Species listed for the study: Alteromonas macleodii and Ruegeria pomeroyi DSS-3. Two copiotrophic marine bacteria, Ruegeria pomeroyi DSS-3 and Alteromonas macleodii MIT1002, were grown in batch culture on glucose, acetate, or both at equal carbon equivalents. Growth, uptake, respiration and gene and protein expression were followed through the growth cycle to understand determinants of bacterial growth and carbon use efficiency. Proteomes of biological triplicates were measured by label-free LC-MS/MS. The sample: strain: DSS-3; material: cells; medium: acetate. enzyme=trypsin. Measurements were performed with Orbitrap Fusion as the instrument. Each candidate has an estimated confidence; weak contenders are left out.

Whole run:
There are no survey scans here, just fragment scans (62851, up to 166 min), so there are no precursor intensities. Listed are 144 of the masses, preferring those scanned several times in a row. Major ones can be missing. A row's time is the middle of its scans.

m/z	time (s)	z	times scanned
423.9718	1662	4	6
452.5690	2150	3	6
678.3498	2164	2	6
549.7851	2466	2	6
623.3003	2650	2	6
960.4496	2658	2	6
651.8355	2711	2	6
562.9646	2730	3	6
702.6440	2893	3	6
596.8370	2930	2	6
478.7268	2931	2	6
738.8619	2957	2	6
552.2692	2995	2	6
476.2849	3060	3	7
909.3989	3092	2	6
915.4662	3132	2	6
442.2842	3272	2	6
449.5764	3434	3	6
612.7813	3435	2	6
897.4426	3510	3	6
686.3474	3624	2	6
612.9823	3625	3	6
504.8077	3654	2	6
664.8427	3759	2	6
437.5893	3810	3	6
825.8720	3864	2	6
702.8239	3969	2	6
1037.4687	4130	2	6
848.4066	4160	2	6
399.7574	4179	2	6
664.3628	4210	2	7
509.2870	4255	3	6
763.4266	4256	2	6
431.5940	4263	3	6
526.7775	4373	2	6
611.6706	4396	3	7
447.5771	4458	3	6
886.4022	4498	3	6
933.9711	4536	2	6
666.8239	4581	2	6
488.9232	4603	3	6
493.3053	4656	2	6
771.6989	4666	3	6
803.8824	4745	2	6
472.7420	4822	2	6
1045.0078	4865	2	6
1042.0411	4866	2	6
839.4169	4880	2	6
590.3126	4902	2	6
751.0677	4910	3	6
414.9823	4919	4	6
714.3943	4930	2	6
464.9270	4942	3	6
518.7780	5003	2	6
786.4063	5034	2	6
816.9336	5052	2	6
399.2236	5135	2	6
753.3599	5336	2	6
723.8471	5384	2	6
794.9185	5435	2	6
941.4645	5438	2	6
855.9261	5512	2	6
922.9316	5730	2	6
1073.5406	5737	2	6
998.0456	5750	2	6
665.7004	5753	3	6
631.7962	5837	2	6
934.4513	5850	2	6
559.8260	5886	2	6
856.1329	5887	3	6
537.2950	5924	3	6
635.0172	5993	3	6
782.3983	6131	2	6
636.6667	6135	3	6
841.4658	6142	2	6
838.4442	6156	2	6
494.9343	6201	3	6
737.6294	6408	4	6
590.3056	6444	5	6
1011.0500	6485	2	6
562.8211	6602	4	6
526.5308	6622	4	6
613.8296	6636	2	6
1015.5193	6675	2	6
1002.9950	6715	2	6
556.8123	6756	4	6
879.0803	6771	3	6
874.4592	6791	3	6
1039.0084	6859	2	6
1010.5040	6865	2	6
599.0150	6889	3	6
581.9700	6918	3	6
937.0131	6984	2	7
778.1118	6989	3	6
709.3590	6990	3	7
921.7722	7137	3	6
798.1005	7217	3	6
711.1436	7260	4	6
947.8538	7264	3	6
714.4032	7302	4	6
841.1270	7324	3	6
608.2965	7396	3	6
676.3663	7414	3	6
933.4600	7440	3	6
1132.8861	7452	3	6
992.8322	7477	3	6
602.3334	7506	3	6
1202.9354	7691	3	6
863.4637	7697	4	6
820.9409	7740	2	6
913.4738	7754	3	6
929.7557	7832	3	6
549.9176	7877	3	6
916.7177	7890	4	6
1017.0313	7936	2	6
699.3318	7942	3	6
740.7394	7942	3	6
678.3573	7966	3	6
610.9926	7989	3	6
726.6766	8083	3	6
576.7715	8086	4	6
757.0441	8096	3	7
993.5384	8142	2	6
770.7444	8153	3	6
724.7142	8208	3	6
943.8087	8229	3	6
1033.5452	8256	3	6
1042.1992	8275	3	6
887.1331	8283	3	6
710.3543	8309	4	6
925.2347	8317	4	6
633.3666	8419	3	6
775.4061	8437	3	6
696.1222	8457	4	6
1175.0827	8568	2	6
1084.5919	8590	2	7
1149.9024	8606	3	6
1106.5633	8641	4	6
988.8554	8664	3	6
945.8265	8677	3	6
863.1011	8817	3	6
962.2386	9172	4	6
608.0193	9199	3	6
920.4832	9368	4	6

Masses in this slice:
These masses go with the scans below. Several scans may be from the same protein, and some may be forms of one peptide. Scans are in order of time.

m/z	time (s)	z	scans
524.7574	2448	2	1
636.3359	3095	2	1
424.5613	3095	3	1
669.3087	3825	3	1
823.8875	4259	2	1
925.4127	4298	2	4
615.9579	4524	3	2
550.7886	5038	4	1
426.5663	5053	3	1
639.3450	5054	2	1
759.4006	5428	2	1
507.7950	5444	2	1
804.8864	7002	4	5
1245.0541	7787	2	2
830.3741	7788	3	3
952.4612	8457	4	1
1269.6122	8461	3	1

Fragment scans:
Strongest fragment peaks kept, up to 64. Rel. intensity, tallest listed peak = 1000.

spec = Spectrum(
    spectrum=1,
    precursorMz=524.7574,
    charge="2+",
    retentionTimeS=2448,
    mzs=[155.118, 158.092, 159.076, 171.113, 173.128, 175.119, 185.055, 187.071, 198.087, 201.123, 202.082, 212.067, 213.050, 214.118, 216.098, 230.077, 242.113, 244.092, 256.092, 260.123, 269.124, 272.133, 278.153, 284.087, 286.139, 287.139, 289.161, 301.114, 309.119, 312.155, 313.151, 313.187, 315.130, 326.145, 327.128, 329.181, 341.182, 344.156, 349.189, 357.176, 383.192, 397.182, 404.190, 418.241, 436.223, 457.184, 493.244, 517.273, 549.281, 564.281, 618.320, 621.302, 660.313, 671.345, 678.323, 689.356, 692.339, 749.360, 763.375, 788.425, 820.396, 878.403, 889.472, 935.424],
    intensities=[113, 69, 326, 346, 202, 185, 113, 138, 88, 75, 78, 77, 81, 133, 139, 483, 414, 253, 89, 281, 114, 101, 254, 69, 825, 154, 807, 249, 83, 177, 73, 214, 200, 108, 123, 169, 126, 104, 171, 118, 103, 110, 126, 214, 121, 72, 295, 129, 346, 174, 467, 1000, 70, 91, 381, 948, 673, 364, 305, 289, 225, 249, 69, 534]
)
Best hit: LGDAAGAGSAMK
Estimated probability: 99%
Source protein: L-threonate dehydrogenase (garR, Q5LQD2)
Ions assigned: 171.11 = b2; 198.09 = int(AGS-H2O); 216.10 = int(AGS); 244.09 = int(GDA); 278.15 = y2; 286.14 = b3; 315.13 = int(GDAA); 329.18 = a4; 349.19 = y3; 357.18 = b4; 436.22 = y4; 493.24 = y5; 564.28 = y6; 621.30 = y7; 692.34 = y8; 763.38 = y9; 878.40 = y10; 935.42 = y11
Probably mixed in: TGTVATIDNR, 2+, precursor 524.27. Ions: 159.08 = b2; 175.12 = y1; 260.12 = b3; 289.16 = y2; 404.19 = y3; 517.27 = y4; 618.32 = y5; 689.36 = y6; 788.43 = y7; 889.47 = y8

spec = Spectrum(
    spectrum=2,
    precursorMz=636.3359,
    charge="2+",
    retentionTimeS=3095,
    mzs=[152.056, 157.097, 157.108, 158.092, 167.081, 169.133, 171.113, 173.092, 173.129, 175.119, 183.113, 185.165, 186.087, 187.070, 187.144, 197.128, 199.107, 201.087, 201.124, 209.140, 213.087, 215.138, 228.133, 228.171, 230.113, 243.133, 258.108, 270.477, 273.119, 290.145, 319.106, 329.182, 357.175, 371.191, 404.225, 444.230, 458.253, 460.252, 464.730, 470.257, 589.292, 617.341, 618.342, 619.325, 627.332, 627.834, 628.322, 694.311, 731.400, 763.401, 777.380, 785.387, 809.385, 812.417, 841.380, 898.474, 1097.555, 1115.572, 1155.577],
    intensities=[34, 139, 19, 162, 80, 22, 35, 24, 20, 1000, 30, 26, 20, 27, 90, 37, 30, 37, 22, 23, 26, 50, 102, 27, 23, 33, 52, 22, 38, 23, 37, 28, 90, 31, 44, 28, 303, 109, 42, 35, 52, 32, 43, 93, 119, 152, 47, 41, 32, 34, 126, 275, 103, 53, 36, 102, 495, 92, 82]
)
Best hit: VGAELGREVADR
Estimated probability: 99%
Source protein: Homocysteine S-methyltransferase family protein (SPO1884, Q5LS84)
Ions assigned: 157.10 = b2; 157.11 = y1-H2O; 158.09 = y1-NH3; 171.11 = int(LG); 173.09 = int(AE-CO); 175.12 = y1; 187.07 = int(AD); 201.09 = int(AE); 215.14 = int(EL-CO); 228.13 = b3; 243.13 = int(EL); 258.11 = int(GAE); 273.12 = y2-NH3; 290.15 = y2; 329.18 = a4; 357.18 = b4; 371.19 = int(GAEL); 458.25 = y8++; 460.25 = y4; 470.26 = b5; 589.29 = y5; 627.33 = p-H2O++; 627.83 = p-H2O++ isotope; 785.39 = y7-NH3; 812.42 = b8; 898.47 = y8-NH3; 1097.56 = b11; 1115.57 = y10; 1155.58 = y11-NH3

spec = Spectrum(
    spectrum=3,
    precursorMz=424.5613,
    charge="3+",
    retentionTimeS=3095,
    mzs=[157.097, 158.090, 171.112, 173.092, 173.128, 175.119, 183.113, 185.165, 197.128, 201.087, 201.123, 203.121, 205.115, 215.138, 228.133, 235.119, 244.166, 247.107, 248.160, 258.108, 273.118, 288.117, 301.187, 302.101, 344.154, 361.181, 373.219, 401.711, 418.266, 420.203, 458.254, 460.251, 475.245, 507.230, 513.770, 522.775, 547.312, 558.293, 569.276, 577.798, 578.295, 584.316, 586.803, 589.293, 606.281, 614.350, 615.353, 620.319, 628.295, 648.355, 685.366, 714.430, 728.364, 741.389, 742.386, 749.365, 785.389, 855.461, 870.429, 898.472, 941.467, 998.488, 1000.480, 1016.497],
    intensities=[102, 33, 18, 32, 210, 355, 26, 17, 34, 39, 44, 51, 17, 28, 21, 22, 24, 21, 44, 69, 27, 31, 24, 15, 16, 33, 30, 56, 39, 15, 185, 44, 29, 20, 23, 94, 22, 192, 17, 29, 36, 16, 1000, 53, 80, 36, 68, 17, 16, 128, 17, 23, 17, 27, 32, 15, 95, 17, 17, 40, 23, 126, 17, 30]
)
Same neutral mass as scan 2, in a different charge state and at about the same time. Shared peaks include that scan's b2, b3, y1, y4, y5 and y8++.
Best hit: VGAELGREVADR
Estimated probability: 99%
Source protein: Homocysteine S-methyltransferase family protein (SPO1884, Q5LS84)
Ions assigned: 157.10 = b2; 158.09 = y1-NH3; 171.11 = int(LG); 173.09 = int(AE-CO); 175.12 = y1; 201.09 = int(AE); 228.13 = b3; 258.11 = int(GAE); 273.12 = y2-NH3; 344.15 = y3-NH3; 361.18 = y3; 401.71 = y7++; 458.25 = y8++; 460.25 = y4; 513.77 = y9-H2O++; 522.78 = y9++; 558.29 = y10++; 577.80 = y11-H2O++; 578.30 = y11-NH3++; 586.80 = y11++; 589.29 = y5; 728.36 = y6-NH3; 785.39 = y7-NH3; 898.47 = y8-NH3

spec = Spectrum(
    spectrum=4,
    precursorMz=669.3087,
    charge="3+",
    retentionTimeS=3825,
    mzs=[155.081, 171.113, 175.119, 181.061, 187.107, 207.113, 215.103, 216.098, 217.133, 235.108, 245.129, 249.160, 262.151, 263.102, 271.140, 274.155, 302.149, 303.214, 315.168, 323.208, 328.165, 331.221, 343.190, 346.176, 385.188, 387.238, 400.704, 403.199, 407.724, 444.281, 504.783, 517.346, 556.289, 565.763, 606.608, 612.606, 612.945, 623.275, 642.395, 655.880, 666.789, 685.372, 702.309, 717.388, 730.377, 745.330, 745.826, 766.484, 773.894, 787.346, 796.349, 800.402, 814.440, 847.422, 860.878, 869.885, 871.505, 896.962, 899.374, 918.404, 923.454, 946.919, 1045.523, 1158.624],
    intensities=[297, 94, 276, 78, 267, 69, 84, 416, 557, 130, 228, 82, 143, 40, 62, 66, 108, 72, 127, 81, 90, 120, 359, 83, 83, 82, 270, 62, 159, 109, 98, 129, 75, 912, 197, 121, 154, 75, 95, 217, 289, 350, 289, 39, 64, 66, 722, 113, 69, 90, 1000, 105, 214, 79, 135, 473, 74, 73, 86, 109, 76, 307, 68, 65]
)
Best hit: IGPFTSASDGTGDDAGPERR
Estimated probability: 99%
Source protein: Homocysteine S-methyltransferase family protein (SPO1884, Q5LS84)
Ions assigned: 155.08 = int(GP); 171.11 = b2; 175.12 = y1; 216.10 = int(GTG); 217.13 = int(PF-CO); 245.13 = int(PF); 302.15 = int(GPF); 328.17 = int(PFT-H2O); 331.22 = y2; 343.19 = y6++; 346.18 = int(PFT); 400.70 = y7++; 403.20 = int(GPFT); 565.76 = y11++; 612.61 = y18+++; 612.95 = y18+++ isotope; 623.28 = y12++; 666.79 = y13++; 685.37 = y6; 702.31 = y14++; 745.83 = y15++; 787.35 = y16-H2O++; 796.35 = y16++; 800.40 = y7; 860.88 = y17-H2O++; 869.89 = y17++; 918.40 = y18++; 946.92 = y19++

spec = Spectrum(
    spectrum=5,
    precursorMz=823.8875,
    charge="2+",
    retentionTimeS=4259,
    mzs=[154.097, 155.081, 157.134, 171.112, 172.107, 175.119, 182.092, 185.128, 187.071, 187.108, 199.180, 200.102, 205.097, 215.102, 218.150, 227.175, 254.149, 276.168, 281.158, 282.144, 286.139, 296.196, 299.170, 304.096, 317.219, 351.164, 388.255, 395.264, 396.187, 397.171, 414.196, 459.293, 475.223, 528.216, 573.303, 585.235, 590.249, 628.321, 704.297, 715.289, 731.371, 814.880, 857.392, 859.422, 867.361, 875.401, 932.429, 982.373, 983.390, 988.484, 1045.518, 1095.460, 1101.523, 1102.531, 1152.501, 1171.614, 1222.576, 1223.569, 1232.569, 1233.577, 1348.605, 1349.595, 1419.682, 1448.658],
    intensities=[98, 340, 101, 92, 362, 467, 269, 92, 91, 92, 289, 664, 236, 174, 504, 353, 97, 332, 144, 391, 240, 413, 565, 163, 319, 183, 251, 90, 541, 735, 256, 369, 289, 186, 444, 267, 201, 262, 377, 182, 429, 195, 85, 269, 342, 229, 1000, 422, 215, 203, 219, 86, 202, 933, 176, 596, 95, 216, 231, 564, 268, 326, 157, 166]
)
Best hit: QAVDMGLGGEDDAAVAK
Estimated probability: 99%
Source protein: L-threonate dehydrogenase (garR, Q5LQD2)
Ions assigned: 171.11 = int(AV); 172.11 = a2; 182.09 = b2-H2O; 187.07 = int(GE); 187.11 = int(VD-CO); 200.10 = b2; 215.10 = int(VD); 218.15 = y2; 281.16 = b3-H2O; 282.14 = b3-NH3; 286.14 = int(AVD); 299.17 = b3; 304.10 = int(DMG); 317.22 = y3; 388.26 = y4; 396.19 = b4-H2O; 397.17 = b4-NH3; 414.20 = b4; 459.29 = y5; 528.22 = b5-NH3; 585.24 = b6-NH3; 814.88 = p-H2O++; 857.39 = y9-H2O; 875.40 = y9; 932.43 = y10; 1045.52 = y11; 1102.53 = y12; 1233.58 = y13; 1348.61 = y14

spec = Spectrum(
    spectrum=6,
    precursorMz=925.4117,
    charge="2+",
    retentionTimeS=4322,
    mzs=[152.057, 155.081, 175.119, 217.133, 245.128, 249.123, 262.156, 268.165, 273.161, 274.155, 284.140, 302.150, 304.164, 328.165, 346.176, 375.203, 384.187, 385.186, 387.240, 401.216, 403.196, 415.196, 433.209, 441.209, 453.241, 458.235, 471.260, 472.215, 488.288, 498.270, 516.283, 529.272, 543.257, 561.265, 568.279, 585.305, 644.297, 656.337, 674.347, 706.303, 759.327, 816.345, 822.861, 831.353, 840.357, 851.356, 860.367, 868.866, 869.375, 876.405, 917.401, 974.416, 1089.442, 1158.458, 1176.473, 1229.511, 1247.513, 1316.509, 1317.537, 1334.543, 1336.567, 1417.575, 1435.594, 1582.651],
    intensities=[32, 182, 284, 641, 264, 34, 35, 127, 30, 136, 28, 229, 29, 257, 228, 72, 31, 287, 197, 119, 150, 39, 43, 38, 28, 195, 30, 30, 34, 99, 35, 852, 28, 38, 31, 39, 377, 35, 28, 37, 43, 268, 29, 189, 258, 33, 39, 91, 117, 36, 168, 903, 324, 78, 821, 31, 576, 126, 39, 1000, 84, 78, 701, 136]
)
Compared with scan 4, the neutral mass is about 156.10 Da lighter. Recurring here: scan 4's y1. Moved by the same mass, divided by the ion's charge: that scan's y6 to 529.27 (y5 here), y7 to 644.30 (y6 here), y18++ to 840.36 (y17++ here), y19++ to 868.87 (y18++ here).
Best hit: IGPFTSASDGTGDDAGPER
Estimated probability: 99%
Source protein: Homocysteine S-methyltransferase family protein (SPO1884, Q5LS84)
Ions assigned: 155.08 = int(GP); 175.12 = y1; 217.13 = int(PF-CO); 245.13 = int(PF); 249.12 = int(FT); 268.17 = b3; 302.15 = int(GPF); 304.16 = y2; 328.17 = int(PFT-H2O); 346.18 = int(PFT); 384.19 = y3-NH3; 401.22 = y3; 403.20 = int(GPFT); 433.21 = int(PFTS); 441.21 = y4-NH3; 458.24 = y4; 488.29 = a5; 498.27 = b5-H2O; 516.28 = b5; 529.27 = y5; 585.31 = b6-H2O; 644.30 = y6; 656.34 = b7-H2O; 674.35 = b7; 759.33 = y7; 816.35 = y8; 831.35 = y17-H2O++; 840.36 = y17++; 860.37 = y18-NH3++; 868.87 = y18++; 869.38 = y18++ isotope; 876.41 = b9; 917.40 = y9; 974.42 = y10; 1089.44 = y11; 1158.46 = y12-H2O; 1176.47 = y12; 1229.51 = y13-H2O; 1247.51 = y13; 1334.54 = y14; 1417.58 = y15-H2O; 1435.59 = y15; 1582.65 = y16

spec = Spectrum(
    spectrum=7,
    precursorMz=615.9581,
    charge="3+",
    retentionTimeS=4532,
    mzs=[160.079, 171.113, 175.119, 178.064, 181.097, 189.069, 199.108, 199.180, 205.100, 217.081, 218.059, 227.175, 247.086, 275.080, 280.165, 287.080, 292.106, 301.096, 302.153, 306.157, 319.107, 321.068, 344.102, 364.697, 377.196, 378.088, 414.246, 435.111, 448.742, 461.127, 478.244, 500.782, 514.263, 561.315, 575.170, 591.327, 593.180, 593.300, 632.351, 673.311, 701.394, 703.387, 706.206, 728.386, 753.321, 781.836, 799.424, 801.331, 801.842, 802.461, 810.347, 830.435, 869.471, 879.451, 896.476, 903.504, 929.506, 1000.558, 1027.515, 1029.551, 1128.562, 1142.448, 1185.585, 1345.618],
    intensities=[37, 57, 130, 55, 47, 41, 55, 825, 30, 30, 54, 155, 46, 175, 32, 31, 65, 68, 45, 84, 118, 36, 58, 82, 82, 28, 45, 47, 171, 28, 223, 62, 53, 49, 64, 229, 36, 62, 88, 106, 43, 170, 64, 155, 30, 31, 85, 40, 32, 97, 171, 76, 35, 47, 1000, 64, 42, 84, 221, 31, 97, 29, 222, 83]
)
Best hit: IIGGC(cam)C(cam)GTMPAHLTAMR
Estimated probability: 99%
Source protein: Homocysteine S-methyltransferase family protein (SPO1884, Q5LS84)
Ions assigned: 171.11 = int(IG); 175.12 = y1; 199.18 = a2; 218.06 = int(GC(cam)); 227.18 = b2; 275.08 = int(GGC(cam)); 301.10 = int(C(cam)GT-H2O); 306.16 = y2; 319.11 = int(C(cam)GT); 321.07 = int(C(cam)C(cam)); 364.70 = y6++; 377.20 = y3; 378.09 = int(GC(cam)C(cam)); 435.11 = int(GGC(cam)C(cam)); 448.74 = y8++; 478.24 = y4; 514.26 = y9++; 591.33 = y5; 593.30 = y11++; 673.31 = y12++; 728.39 = y6; 753.32 = y13++; 781.84 = y14++; 799.42 = y7; 801.33 = b8-H2O; 801.84 = y15-NH3++; 810.35 = y15++; 879.45 = y8-NH3; 896.48 = y8; 1027.52 = y9; 1128.56 = y10; 1185.59 = y11; 1345.62 = y12

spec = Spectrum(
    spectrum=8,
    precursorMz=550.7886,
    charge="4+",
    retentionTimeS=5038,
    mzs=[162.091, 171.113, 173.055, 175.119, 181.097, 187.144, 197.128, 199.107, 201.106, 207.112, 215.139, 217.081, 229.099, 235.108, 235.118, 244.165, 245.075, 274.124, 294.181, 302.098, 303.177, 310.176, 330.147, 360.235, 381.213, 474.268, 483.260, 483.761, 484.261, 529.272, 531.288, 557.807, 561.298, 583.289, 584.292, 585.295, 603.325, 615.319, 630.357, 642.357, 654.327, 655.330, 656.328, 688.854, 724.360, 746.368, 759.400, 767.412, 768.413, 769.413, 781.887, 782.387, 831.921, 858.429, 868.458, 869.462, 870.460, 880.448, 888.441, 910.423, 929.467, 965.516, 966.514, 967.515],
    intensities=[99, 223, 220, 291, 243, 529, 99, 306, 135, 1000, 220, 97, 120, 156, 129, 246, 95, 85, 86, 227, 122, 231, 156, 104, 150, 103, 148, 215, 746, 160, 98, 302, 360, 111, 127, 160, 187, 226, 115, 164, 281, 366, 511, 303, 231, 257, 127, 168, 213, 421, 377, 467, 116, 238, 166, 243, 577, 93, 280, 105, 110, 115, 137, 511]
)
Best hit: APHVIAGDYAPHSQVNIWPK
Estimated probability: 60%
Source protein: L-threonate dehydrogenase (garR, Q5LQD2), if the peptide is right
Ions assigned: 207.11 = y3-NH3++; 244.17 = y2; 603.33 = y10++; 615.32 = b12++
Probably mixed in: RDLGSLTDAYSEVAR, 3+, precursor 551.61. Ions: 175.12 = y1; 474.27 = y4; 529.27 = b5; 561.30 = y5; 642.36 = b6; 724.36 = y6; 858.43 = b8; 910.42 = y8; 929.47 = b9

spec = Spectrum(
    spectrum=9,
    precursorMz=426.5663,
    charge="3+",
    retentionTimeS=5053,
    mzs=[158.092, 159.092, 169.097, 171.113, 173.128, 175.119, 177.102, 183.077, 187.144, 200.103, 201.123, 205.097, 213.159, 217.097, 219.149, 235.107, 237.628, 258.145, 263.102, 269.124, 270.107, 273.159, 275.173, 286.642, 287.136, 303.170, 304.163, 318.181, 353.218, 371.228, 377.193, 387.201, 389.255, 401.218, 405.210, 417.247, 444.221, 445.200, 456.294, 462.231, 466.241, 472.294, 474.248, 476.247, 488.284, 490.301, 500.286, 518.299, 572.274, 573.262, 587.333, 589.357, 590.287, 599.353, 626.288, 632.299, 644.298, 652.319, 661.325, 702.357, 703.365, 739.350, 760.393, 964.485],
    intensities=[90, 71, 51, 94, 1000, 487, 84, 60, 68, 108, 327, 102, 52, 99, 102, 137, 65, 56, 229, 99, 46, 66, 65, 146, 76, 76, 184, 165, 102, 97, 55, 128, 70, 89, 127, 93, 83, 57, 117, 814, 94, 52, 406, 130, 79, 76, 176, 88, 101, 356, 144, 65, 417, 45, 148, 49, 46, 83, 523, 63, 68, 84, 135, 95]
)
Best hit: TVLGFVAQGTER
Estimated probability: 99%
Source protein: Homocysteine S-methyltransferase family protein (SPO1884, Q5LS84)
Ions assigned: 158.09 = y1-NH3; 171.11 = int(LG); 173.13 = a2; 175.12 = y1; 177.10 = int(GF-CO); 200.10 = int(AQ); 201.12 = b2; 205.10 = int(GF); 213.16 = int(VL); 286.64 = y5-H2O++; 287.14 = y2-NH3; 304.16 = y2; 318.18 = int(LGF); 353.22 = b4-H2O; 371.23 = b4; 387.20 = y3-H2O; 405.21 = y3; 417.25 = int(VLGF); 444.22 = y4-H2O; 445.20 = y4-NH3; 462.23 = y4; 490.30 = a5; 500.29 = b5-H2O; 518.30 = b5; 572.27 = y5-H2O; 573.26 = y5-NH3; 590.29 = y5; 599.35 = b6-H2O; 644.30 = y6-NH3; 661.33 = y6; 760.39 = y7; 964.49 = y9
Probably mixed in: FDLPAMR, 2+, precursor 425.22. Ions: 263.10 = b2; 377.19 = y3; 474.25 = y4; 587.33 = y5; 702.36 = y6

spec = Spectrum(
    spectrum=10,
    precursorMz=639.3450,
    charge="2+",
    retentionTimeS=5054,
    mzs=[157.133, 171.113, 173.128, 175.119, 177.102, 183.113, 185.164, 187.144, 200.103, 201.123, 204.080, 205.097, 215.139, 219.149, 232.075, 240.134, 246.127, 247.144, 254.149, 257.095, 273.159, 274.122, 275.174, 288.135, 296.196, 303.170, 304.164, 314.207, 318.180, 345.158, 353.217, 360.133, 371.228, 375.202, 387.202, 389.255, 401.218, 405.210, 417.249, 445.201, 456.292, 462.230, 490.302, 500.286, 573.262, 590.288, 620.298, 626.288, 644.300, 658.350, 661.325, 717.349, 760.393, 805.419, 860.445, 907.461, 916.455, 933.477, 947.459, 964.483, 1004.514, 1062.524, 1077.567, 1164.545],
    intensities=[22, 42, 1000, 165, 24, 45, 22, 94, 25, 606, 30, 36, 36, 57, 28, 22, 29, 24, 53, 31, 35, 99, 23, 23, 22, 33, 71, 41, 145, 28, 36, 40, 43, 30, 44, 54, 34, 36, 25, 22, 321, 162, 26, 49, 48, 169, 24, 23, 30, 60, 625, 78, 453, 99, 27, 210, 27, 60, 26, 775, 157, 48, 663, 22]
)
Same neutral mass as scan 9, in a different charge state and at about the same time. Shared peaks include scan 9's y1, y2, y3, y4, y5, y6, y7 and y9.
Best hit: TVLGFVAQGTER
Estimated probability: 99%
Source protein: Homocysteine S-methyltransferase family protein (SPO1884, Q5LS84)
Ions assigned: 171.11 = int(LG); 173.13 = a2; 175.12 = y1; 177.10 = int(GF-CO); 183.11 = b2-H2O; 200.10 = int(AQ); 201.12 = b2; 205.10 = int(GF); 219.15 = int(FV-CO); 247.14 = int(FV); 296.20 = b3-H2O; 304.16 = y2; 314.21 = b3; 318.18 = int(LGF); 353.22 = b4-H2O; 371.23 = b4; 375.20 = int(GFVA); 387.20 = y3-H2O; 405.21 = y3; 417.25 = int(VLGF); 445.20 = y4-NH3; 462.23 = y4; 500.29 = b5-H2O; 573.26 = y5-NH3; 590.29 = y5; 644.30 = y6-NH3; 661.33 = y6; 760.39 = y7; 907.46 = y8; 947.46 = y9-NH3; 964.48 = y9; 1077.57 = y10

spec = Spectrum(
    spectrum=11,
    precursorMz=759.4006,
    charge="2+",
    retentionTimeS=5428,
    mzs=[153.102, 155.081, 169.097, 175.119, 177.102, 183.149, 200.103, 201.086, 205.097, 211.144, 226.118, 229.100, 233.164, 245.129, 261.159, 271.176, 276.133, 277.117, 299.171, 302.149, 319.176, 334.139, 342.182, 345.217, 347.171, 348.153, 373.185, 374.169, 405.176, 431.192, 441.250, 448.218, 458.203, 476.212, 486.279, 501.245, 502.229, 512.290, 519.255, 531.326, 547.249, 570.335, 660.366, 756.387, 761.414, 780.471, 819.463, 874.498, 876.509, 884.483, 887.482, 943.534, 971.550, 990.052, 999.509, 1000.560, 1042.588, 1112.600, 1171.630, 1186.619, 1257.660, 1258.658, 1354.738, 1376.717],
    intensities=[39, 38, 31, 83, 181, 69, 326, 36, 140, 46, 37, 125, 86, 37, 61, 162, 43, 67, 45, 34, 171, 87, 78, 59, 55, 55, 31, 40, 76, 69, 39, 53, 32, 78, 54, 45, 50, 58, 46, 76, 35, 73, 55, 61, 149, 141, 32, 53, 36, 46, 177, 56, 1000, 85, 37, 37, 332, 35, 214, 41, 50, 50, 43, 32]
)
Best hit: AAGFEAPITETALAR
Estimated probability: 99%
Source protein: L-threonate dehydrogenase (garR, Q5LQD2)
Ions assigned: 169.10 = int(AP); 175.12 = y1; 177.10 = int(GF-CO); 183.15 = int(PI-CO); 200.10 = b3; 201.09 = int(EA); 205.10 = int(GF); 211.14 = int(PI); 276.13 = int(AGF); 277.12 = int(FE); 319.18 = a4; 334.14 = int(GFE); 347.17 = b4; 348.15 = int(FEA); 405.18 = int(AGFE); 448.22 = a5; 458.20 = b5-H2O; 476.21 = b5; 486.28 = y9++; 519.26 = a6; 531.33 = y5; 547.25 = b6; 660.37 = y6; 761.41 = y7; 874.50 = y8; 971.55 = y9; 1042.59 = y10; 1171.63 = y11
Probably mixed in: AAGVPMIVAINKIDKPEANPTK, 3+, precursor 759.76. Ions: 299.17 = b4; 756.39 = y7; 884.48 = y8; 999.51 = y9; 1112.60 = y10; 1354.74 = y12

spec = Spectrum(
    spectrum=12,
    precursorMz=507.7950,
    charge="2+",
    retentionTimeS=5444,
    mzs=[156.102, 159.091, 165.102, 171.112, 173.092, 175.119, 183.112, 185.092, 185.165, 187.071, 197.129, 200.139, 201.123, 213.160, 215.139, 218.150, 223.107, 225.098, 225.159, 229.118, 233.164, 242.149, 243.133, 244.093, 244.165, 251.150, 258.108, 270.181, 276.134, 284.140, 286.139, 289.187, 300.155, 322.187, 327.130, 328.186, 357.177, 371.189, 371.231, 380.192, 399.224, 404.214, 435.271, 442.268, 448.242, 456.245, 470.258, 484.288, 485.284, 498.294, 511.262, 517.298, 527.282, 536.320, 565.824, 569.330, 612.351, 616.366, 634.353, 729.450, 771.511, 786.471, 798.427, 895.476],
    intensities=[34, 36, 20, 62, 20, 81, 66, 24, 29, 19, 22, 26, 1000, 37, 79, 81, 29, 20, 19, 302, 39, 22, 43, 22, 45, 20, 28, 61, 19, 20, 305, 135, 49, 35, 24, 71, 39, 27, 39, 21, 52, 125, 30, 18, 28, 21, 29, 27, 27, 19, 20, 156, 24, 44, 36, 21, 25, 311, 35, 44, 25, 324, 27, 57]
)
Best hit: DLGIVLDAAK
Estimated probability: 99%
Source protein: L-threonate dehydrogenase (garR, Q5LQD2)
Ions assigned: 171.11 = int(LG); 185.17 = int(IV-CO); 187.07 = int(DA); 200.14 = y2-H2O; 201.12 = a2; 213.16 = int(IV); 218.15 = y2; 229.12 = b2; 258.11 = int(DAA); 270.18 = int(GIV); 286.14 = b3; 289.19 = y3; 300.16 = int(LDA); 328.19 = int(VLD); 371.19 = int(LDAA); 371.23 = a4; 399.22 = b4; 404.21 = y4; 498.29 = b5; 517.30 = y5; 616.37 = y6; 729.45 = y7; 786.47 = y8

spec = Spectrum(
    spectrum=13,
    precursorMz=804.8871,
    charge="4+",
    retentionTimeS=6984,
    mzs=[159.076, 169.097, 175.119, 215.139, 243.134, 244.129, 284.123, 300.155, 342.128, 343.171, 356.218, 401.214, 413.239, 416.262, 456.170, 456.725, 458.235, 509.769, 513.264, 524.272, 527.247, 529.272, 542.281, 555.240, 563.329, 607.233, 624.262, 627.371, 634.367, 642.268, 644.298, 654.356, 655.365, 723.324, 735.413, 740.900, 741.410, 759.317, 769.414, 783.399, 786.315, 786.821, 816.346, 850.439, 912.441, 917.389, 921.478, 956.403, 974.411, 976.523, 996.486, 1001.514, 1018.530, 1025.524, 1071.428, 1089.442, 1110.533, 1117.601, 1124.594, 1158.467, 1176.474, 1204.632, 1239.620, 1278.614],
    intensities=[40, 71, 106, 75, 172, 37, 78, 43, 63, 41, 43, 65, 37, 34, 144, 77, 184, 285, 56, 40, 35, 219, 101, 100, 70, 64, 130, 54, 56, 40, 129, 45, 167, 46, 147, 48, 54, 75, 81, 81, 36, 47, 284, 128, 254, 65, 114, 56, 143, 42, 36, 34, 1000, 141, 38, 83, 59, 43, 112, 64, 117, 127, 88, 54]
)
Against scan 6, this peptide measures about 1366.71 Da heavier. The peaks in common include that scan's y4, y5, y6, y8, y9, y10, y11 and y12.
Best hit: GERPTLEEIVDKIGPFTSASDGTGDDAGPER
Estimated probability: 99%
Source protein: Homocysteine S-methyltransferase family protein (SPO1884, Q5LS84)
Ions assigned: 159.08 = a2; 175.12 = y1; 215.14 = int(TL); 244.13 = int(DK); 284.12 = int(GPE); 343.17 = b3; 401.21 = y3; 456.73 = b8++; 458.24 = y4; 513.26 = b9++; 529.27 = y5; 624.26 = y13++; 644.30 = y6; 654.36 = b6; 740.90 = b13++; 769.41 = b14++; 783.40 = b7; 816.35 = y8; 912.44 = b8; 917.39 = y9; 956.40 = y10-H2O; 974.41 = y10; 1025.52 = b9; 1071.43 = y11-H2O; 1089.44 = y11; 1124.59 = b10; 1158.47 = y12-H2O; 1176.47 = y12; 1239.62 = b11; 1278.61 = b25-NH3++
Probably mixed in: IELEGLPDENVSVPADTAFLQR, 3+, precursor 805.08. Ions: 243.13 = b2; 356.22 = b3; 416.26 = y3; 542.28 = b5; 563.33 = y4; 634.37 = y5; 655.37 = b6; 735.41 = y6; 850.44 = y7; 921.48 = y8; 996.49 = b9; 1018.53 = y9; 1110.53 = b10; 1117.60 = y10; 1204.63 = y11

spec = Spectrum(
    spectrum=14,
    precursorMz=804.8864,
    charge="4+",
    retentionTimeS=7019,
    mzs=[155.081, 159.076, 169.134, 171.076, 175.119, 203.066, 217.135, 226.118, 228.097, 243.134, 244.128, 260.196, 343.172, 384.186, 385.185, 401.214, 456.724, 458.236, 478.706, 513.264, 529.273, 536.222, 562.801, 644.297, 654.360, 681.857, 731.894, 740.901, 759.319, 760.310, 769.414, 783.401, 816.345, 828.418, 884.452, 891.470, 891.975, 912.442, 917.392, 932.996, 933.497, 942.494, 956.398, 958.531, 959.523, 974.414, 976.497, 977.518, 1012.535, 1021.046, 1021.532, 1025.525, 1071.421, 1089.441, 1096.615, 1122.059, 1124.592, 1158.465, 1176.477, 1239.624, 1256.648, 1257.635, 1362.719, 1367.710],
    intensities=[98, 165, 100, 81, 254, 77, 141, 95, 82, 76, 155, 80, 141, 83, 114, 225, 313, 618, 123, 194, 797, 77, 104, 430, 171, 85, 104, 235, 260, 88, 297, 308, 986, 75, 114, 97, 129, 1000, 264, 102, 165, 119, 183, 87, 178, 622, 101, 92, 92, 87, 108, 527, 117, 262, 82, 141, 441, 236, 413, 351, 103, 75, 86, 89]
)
The same precursor as scan 13. Recurring here: scan 13's y4, y5, y6, y8, y9, y10, y11 and y12.
Best hit: GERPTLEEIVDKIGPFTSASDGTGDDAGPER
Estimated probability: 99%
Source protein: Homocysteine S-methyltransferase family protein (SPO1884, Q5LS84)
Ions assigned: 155.08 = int(GP); 159.08 = a2; 175.12 = y1; 203.07 = int(SD); 226.12 = int(AGP); 243.13 = int(LE); 244.13 = int(DK); 343.17 = b3; 384.19 = y3-NH3; 401.21 = y3; 456.72 = b8++; 458.24 = y4; 478.71 = y10-H2O++; 513.26 = b9++; 529.27 = y5; 536.22 = y11-H2O++; 562.80 = b10++; 644.30 = y6; 654.36 = b6; 731.89 = b13-H2O++; 740.90 = b13++; 759.32 = y7; 769.41 = b14++; 783.40 = b7; 816.35 = y8; 884.45 = a8; 891.47 = b16++; 891.98 = b16++ isotope; 912.44 = b8; 917.39 = y9; 933.00 = b17-H2O++; 933.50 = b17-H2O++ isotope; 956.40 = y10-H2O; 974.41 = y10; 976.50 = b18-H2O++; 1025.53 = b9; 1071.42 = y11-H2O; 1089.44 = y11; 1122.06 = b21++; 1124.59 = b10; 1158.47 = y12-H2O; 1176.48 = y12; 1239.62 = b11; 1367.71 = b12

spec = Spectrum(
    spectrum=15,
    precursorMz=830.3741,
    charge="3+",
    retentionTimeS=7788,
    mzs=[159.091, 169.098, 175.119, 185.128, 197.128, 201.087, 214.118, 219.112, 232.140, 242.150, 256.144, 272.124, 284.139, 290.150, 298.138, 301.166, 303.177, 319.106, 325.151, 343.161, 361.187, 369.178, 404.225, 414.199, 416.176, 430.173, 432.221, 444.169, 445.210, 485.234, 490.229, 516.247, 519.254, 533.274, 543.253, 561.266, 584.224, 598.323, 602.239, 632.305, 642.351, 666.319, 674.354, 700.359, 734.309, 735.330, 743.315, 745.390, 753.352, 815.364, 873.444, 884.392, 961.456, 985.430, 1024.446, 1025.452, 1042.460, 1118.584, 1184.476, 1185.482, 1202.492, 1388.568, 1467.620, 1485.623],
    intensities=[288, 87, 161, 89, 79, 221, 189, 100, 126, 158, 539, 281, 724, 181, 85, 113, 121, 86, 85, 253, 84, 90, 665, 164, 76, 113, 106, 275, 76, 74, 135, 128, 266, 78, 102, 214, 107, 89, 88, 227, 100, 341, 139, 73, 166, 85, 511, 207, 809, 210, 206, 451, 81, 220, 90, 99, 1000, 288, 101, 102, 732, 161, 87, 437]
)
Best hit: AAAEAFALAGMPWC(cam)GTMSFDTAGR
Estimated probability: 99%
Source protein: Homocysteine S-methyltransferase family protein (SPO1884, Q5LS84)
Ions assigned: 159.09 = immonium W; 175.12 = y1; 185.13 = int(AL); 201.09 = int(AE); 214.12 = b3; 219.11 = int(AF); 232.14 = y2; 242.15 = int(LAG); 256.14 = int(PW-CO); 272.12 = int(AAE); 284.14 = int(PW); 290.15 = int(AFA); 303.18 = y3; 319.11 = int(C(cam)GT); 325.15 = b4-H2O; 343.16 = b4; 404.23 = y4; 414.20 = b5; 444.17 = int(PWC(cam)); 519.25 = y5; 533.27 = a6; 543.25 = b6-H2O; 561.27 = b6; 602.24 = int(PWC(cam)GT); 632.31 = b7; 666.32 = y6; 734.31 = y13-H2O++; 743.32 = y13++; 745.39 = b8; 753.35 = y7; 873.44 = b10; 884.39 = y8; 1024.45 = y10-H2O; 1025.45 = y10-H2O isotope; 1042.46 = y10; 1184.48 = y11-H2O; 1185.48 = y11-H2O isotope; 1202.49 = y11; 1388.57 = y12; 1467.62 = y13-H2O; 1485.62 = y13

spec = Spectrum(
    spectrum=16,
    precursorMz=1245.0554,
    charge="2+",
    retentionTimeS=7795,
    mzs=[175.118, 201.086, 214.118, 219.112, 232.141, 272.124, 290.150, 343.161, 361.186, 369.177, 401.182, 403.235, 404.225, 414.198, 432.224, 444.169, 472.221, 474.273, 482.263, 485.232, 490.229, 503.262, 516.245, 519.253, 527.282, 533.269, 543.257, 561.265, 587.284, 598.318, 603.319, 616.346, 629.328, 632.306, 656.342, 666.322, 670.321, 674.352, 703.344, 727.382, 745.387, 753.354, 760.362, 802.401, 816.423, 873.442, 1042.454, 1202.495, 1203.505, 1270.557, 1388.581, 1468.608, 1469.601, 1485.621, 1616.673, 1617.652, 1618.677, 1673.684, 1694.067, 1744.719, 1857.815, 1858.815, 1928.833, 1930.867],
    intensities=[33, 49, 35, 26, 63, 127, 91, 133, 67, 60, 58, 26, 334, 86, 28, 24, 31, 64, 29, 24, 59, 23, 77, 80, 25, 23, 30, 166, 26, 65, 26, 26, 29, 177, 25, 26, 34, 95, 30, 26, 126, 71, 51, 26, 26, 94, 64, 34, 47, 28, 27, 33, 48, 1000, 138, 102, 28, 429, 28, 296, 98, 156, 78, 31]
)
Same neutral mass as scan 15, at another charge and at about the same time. Recurring here: scan 15's y4, y5, y6, y7, y10, y11, y12 and y13.
Best hit: AAAEAFALAGMPWC(cam)GTMSFDTAGR
Estimated probability: 99%
Source protein: Homocysteine S-methyltransferase family protein (SPO1884, Q5LS84)
Ions assigned: 175.12 = y1; 201.09 = int(AE); 214.12 = b3; 219.11 = int(AF); 232.14 = y2; 272.12 = int(AAE); 290.15 = int(AFA); 343.16 = b4; 403.24 = int(AFAL); 404.23 = y4; 414.20 = b5; 444.17 = int(PWC(cam)); 519.25 = y5; 533.27 = a6; 543.26 = b6-H2O; 561.27 = b6; 632.31 = b7; 666.32 = y6; 727.38 = b8-H2O; 745.39 = b8; 753.35 = y7; 816.42 = b9; 873.44 = b10; 1042.45 = y10; 1202.50 = y11; 1203.51 = y11 isotope; 1388.58 = y12; 1468.61 = y13-NH3; 1469.60 = y13-NH3 isotope; 1485.62 = y13; 1616.67 = y14; 1673.68 = y15; 1744.72 = y16; 1857.82 = y17; 1858.82 = y17 isotope; 1928.83 = y18

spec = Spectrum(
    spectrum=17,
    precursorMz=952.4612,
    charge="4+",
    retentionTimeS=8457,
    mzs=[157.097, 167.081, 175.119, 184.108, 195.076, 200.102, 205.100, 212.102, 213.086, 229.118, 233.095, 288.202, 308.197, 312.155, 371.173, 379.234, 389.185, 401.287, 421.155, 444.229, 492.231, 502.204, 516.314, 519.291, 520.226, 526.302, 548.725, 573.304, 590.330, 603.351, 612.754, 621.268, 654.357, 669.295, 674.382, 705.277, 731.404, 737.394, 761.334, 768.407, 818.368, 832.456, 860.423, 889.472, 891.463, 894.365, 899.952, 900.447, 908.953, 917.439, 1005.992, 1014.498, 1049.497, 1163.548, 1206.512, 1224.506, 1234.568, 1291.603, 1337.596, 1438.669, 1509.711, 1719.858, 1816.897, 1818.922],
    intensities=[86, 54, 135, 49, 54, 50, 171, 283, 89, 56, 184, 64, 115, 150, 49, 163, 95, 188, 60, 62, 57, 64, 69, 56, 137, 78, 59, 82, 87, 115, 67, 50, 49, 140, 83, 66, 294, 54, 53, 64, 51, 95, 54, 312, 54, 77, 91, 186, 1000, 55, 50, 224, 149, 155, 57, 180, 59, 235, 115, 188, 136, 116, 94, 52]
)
Best hit: TMMGVTSADMAQLVETLPNPPLAFGANC(cam)GTGASDILR
Estimated probability: 99%
Source protein: Homocysteine S-methyltransferase family protein (SPO1884, Q5LS84)
Ions assigned: 157.10 = int(GV); 175.12 = y1; 184.11 = int(PN-CO); 200.10 = int(AQ); 205.10 = a2; 212.10 = int(PN); 229.12 = int(VE); 233.10 = b2; 288.20 = y2; 308.20 = int(PPL); 379.23 = int(PPLA); 389.19 = int(MGVT); 401.29 = y3; 421.16 = b4; 444.23 = int(MAQL); 492.23 = a5; 516.31 = y4; 519.29 = int(PNPPL); 520.23 = b5; 526.30 = int(PPLAF); 590.33 = int(PNPPLA); 603.35 = y5; 621.27 = b6; 674.38 = y6; 731.40 = y7; 761.33 = b8-H2O; 832.46 = y8; 860.42 = y17++; 889.47 = y9; 894.37 = b9; 899.95 = y18-H2O++; 900.45 = y18-NH3++; 908.95 = y18++; 1005.99 = y20-NH3++; 1014.50 = y20++; 1049.50 = y10; 1163.55 = y11; 1224.51 = b12; 1234.57 = y12; 1291.60 = y13; 1337.60 = b13; 1438.67 = y14; 1509.71 = y15; 1719.86 = y17; 1816.90 = y18

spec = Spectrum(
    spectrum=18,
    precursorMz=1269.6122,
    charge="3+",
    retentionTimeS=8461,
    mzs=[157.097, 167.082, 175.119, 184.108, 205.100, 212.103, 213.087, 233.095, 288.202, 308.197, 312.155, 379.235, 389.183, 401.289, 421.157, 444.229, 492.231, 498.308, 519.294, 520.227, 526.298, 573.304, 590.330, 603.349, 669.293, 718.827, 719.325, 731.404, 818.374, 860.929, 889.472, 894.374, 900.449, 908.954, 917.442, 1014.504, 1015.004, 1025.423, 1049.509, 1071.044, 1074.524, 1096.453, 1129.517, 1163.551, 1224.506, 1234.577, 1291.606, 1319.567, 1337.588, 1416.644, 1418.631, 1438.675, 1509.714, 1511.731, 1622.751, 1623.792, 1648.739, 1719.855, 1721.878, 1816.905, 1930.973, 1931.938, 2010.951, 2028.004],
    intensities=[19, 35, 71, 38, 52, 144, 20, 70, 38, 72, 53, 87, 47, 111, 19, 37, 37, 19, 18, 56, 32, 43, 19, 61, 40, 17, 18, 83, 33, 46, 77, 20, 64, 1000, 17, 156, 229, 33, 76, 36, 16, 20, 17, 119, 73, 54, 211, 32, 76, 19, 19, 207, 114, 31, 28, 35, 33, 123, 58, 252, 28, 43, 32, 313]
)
The same neutral mass as scan 17, in a different charge state and at about the same time. Recurring here: scan 17's y12, y13, y14, y15, y17, y18, y18++ and y20++.
Best hit: TMMGVTSADMAQLVETLPNPPLAFGANC(cam)GTGASDILR
Estimated probability: 99%
Source protein: Homocysteine S-methyltransferase family protein (SPO1884, Q5LS84)
Ions assigned: 157.10 = int(GV); 175.12 = y1; 184.11 = int(PN-CO); 205.10 = a2; 212.10 = int(PN); 233.10 = b2; 288.20 = y2; 308.20 = int(PPL); 379.24 = int(PPLA); 389.18 = int(MGVT); 401.29 = y3; 421.16 = b4; 444.23 = int(MAQL); 492.23 = a5; 498.31 = y4-H2O; 519.29 = int(PNPPL); 520.23 = b5; 590.33 = int(PNPPLA); 603.35 = y5; 731.40 = y7; 889.47 = y9; 894.37 = b9; 900.45 = y18-NH3++; 908.95 = y18++; 1014.50 = y20++; 1015.00 = y20++ isotope; 1025.42 = b10; 1049.51 = y10; 1071.04 = y21++; 1096.45 = b11; 1163.55 = y11; 1224.51 = b12; 1234.58 = y12; 1291.61 = y13; 1319.57 = b13-H2O; 1337.59 = b13; 1418.63 = b14-H2O; 1438.68 = y14; 1509.71 = y15; 1648.74 = b16-H2O; 1719.86 = y17; 1816.91 = y18; 1930.97 = y19; 2010.95 = y20-NH3; 2028.00 = y20

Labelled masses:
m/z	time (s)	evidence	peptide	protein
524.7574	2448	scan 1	LGDAAGAGSAMK	garR
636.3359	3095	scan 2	VGAELGREVADR	Homocysteine S-methyltransferase family protein (Q5LS84)
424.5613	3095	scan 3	VGAELGREVADR	Homocysteine S-methyltransferase family protein (Q5LS84)
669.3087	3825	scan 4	IGPFTSASDGTGDDAGPERR	Homocysteine S-methyltransferase family protein (Q5LS84)
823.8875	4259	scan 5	QAVDMGLGGEDDAAVAK	garR
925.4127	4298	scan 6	IGPFTSASDGTGDDAGPER	Homocysteine S-methyltransferase family protein (Q5LS84)
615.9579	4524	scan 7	IIGGC(cam)C(cam)GTMPAHLTAMR	Homocysteine S-methyltransferase family protein (Q5LS84)
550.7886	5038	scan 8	APHVIAGDYAPHSQVNIWPK (uncertain)	garR, if the peptide is right
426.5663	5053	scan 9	TVLGFVAQGTER	Homocysteine S-methyltransferase family protein (Q5LS84)
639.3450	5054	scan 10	TVLGFVAQGTER	Homocysteine S-methyltransferase family protein (Q5LS84)
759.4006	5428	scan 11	AAGFEAPITETALAR	garR
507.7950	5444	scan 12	DLGIVLDAAK	garR
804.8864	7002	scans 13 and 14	GERPTLEEIVDKIGPFTSASDGTGDDAGPER	Homocysteine S-methyltransferase family protein (Q5LS84)
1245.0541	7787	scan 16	AAAEAFALAGMPWC(cam)GTMSFDTAGR	Homocysteine S-methyltransferase family protein (Q5LS84)
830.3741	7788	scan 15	AAAEAFALAGMPWC(cam)GTMSFDTAGR	Homocysteine S-methyltransferase family protein (Q5LS84)
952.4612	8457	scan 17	TMMGVTSADMAQLVETLPNPPLAFGANC(cam)GTGASDILR	Homocysteine S-methyltransferase family protein (Q5LS84)
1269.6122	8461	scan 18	TMMGVTSADMAQLVETLPNPPLAFGANC(cam)GTGASDILR	Homocysteine S-methyltransferase family protein (Q5LS84)

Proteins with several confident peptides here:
- Scans 1, 5, 11 and 12: 4 peptides of L-threonate dehydrogenase (garR, Q5LQD2). These scans cover residues 161-172, 241-265 and 268-284 of its 299 residues. Scan 8 may belong here too.
- Scans 2, 3, 4, 6, 7, 9, 10, 13, 14, 15, 16, 17 and 18: 8 peptides of Homocysteine S-methyltransferase family protein (SPO1884, Q5LS84). These scans cover residues 89-100, 161-233, 274-290 and 299-330 of its 339 residues.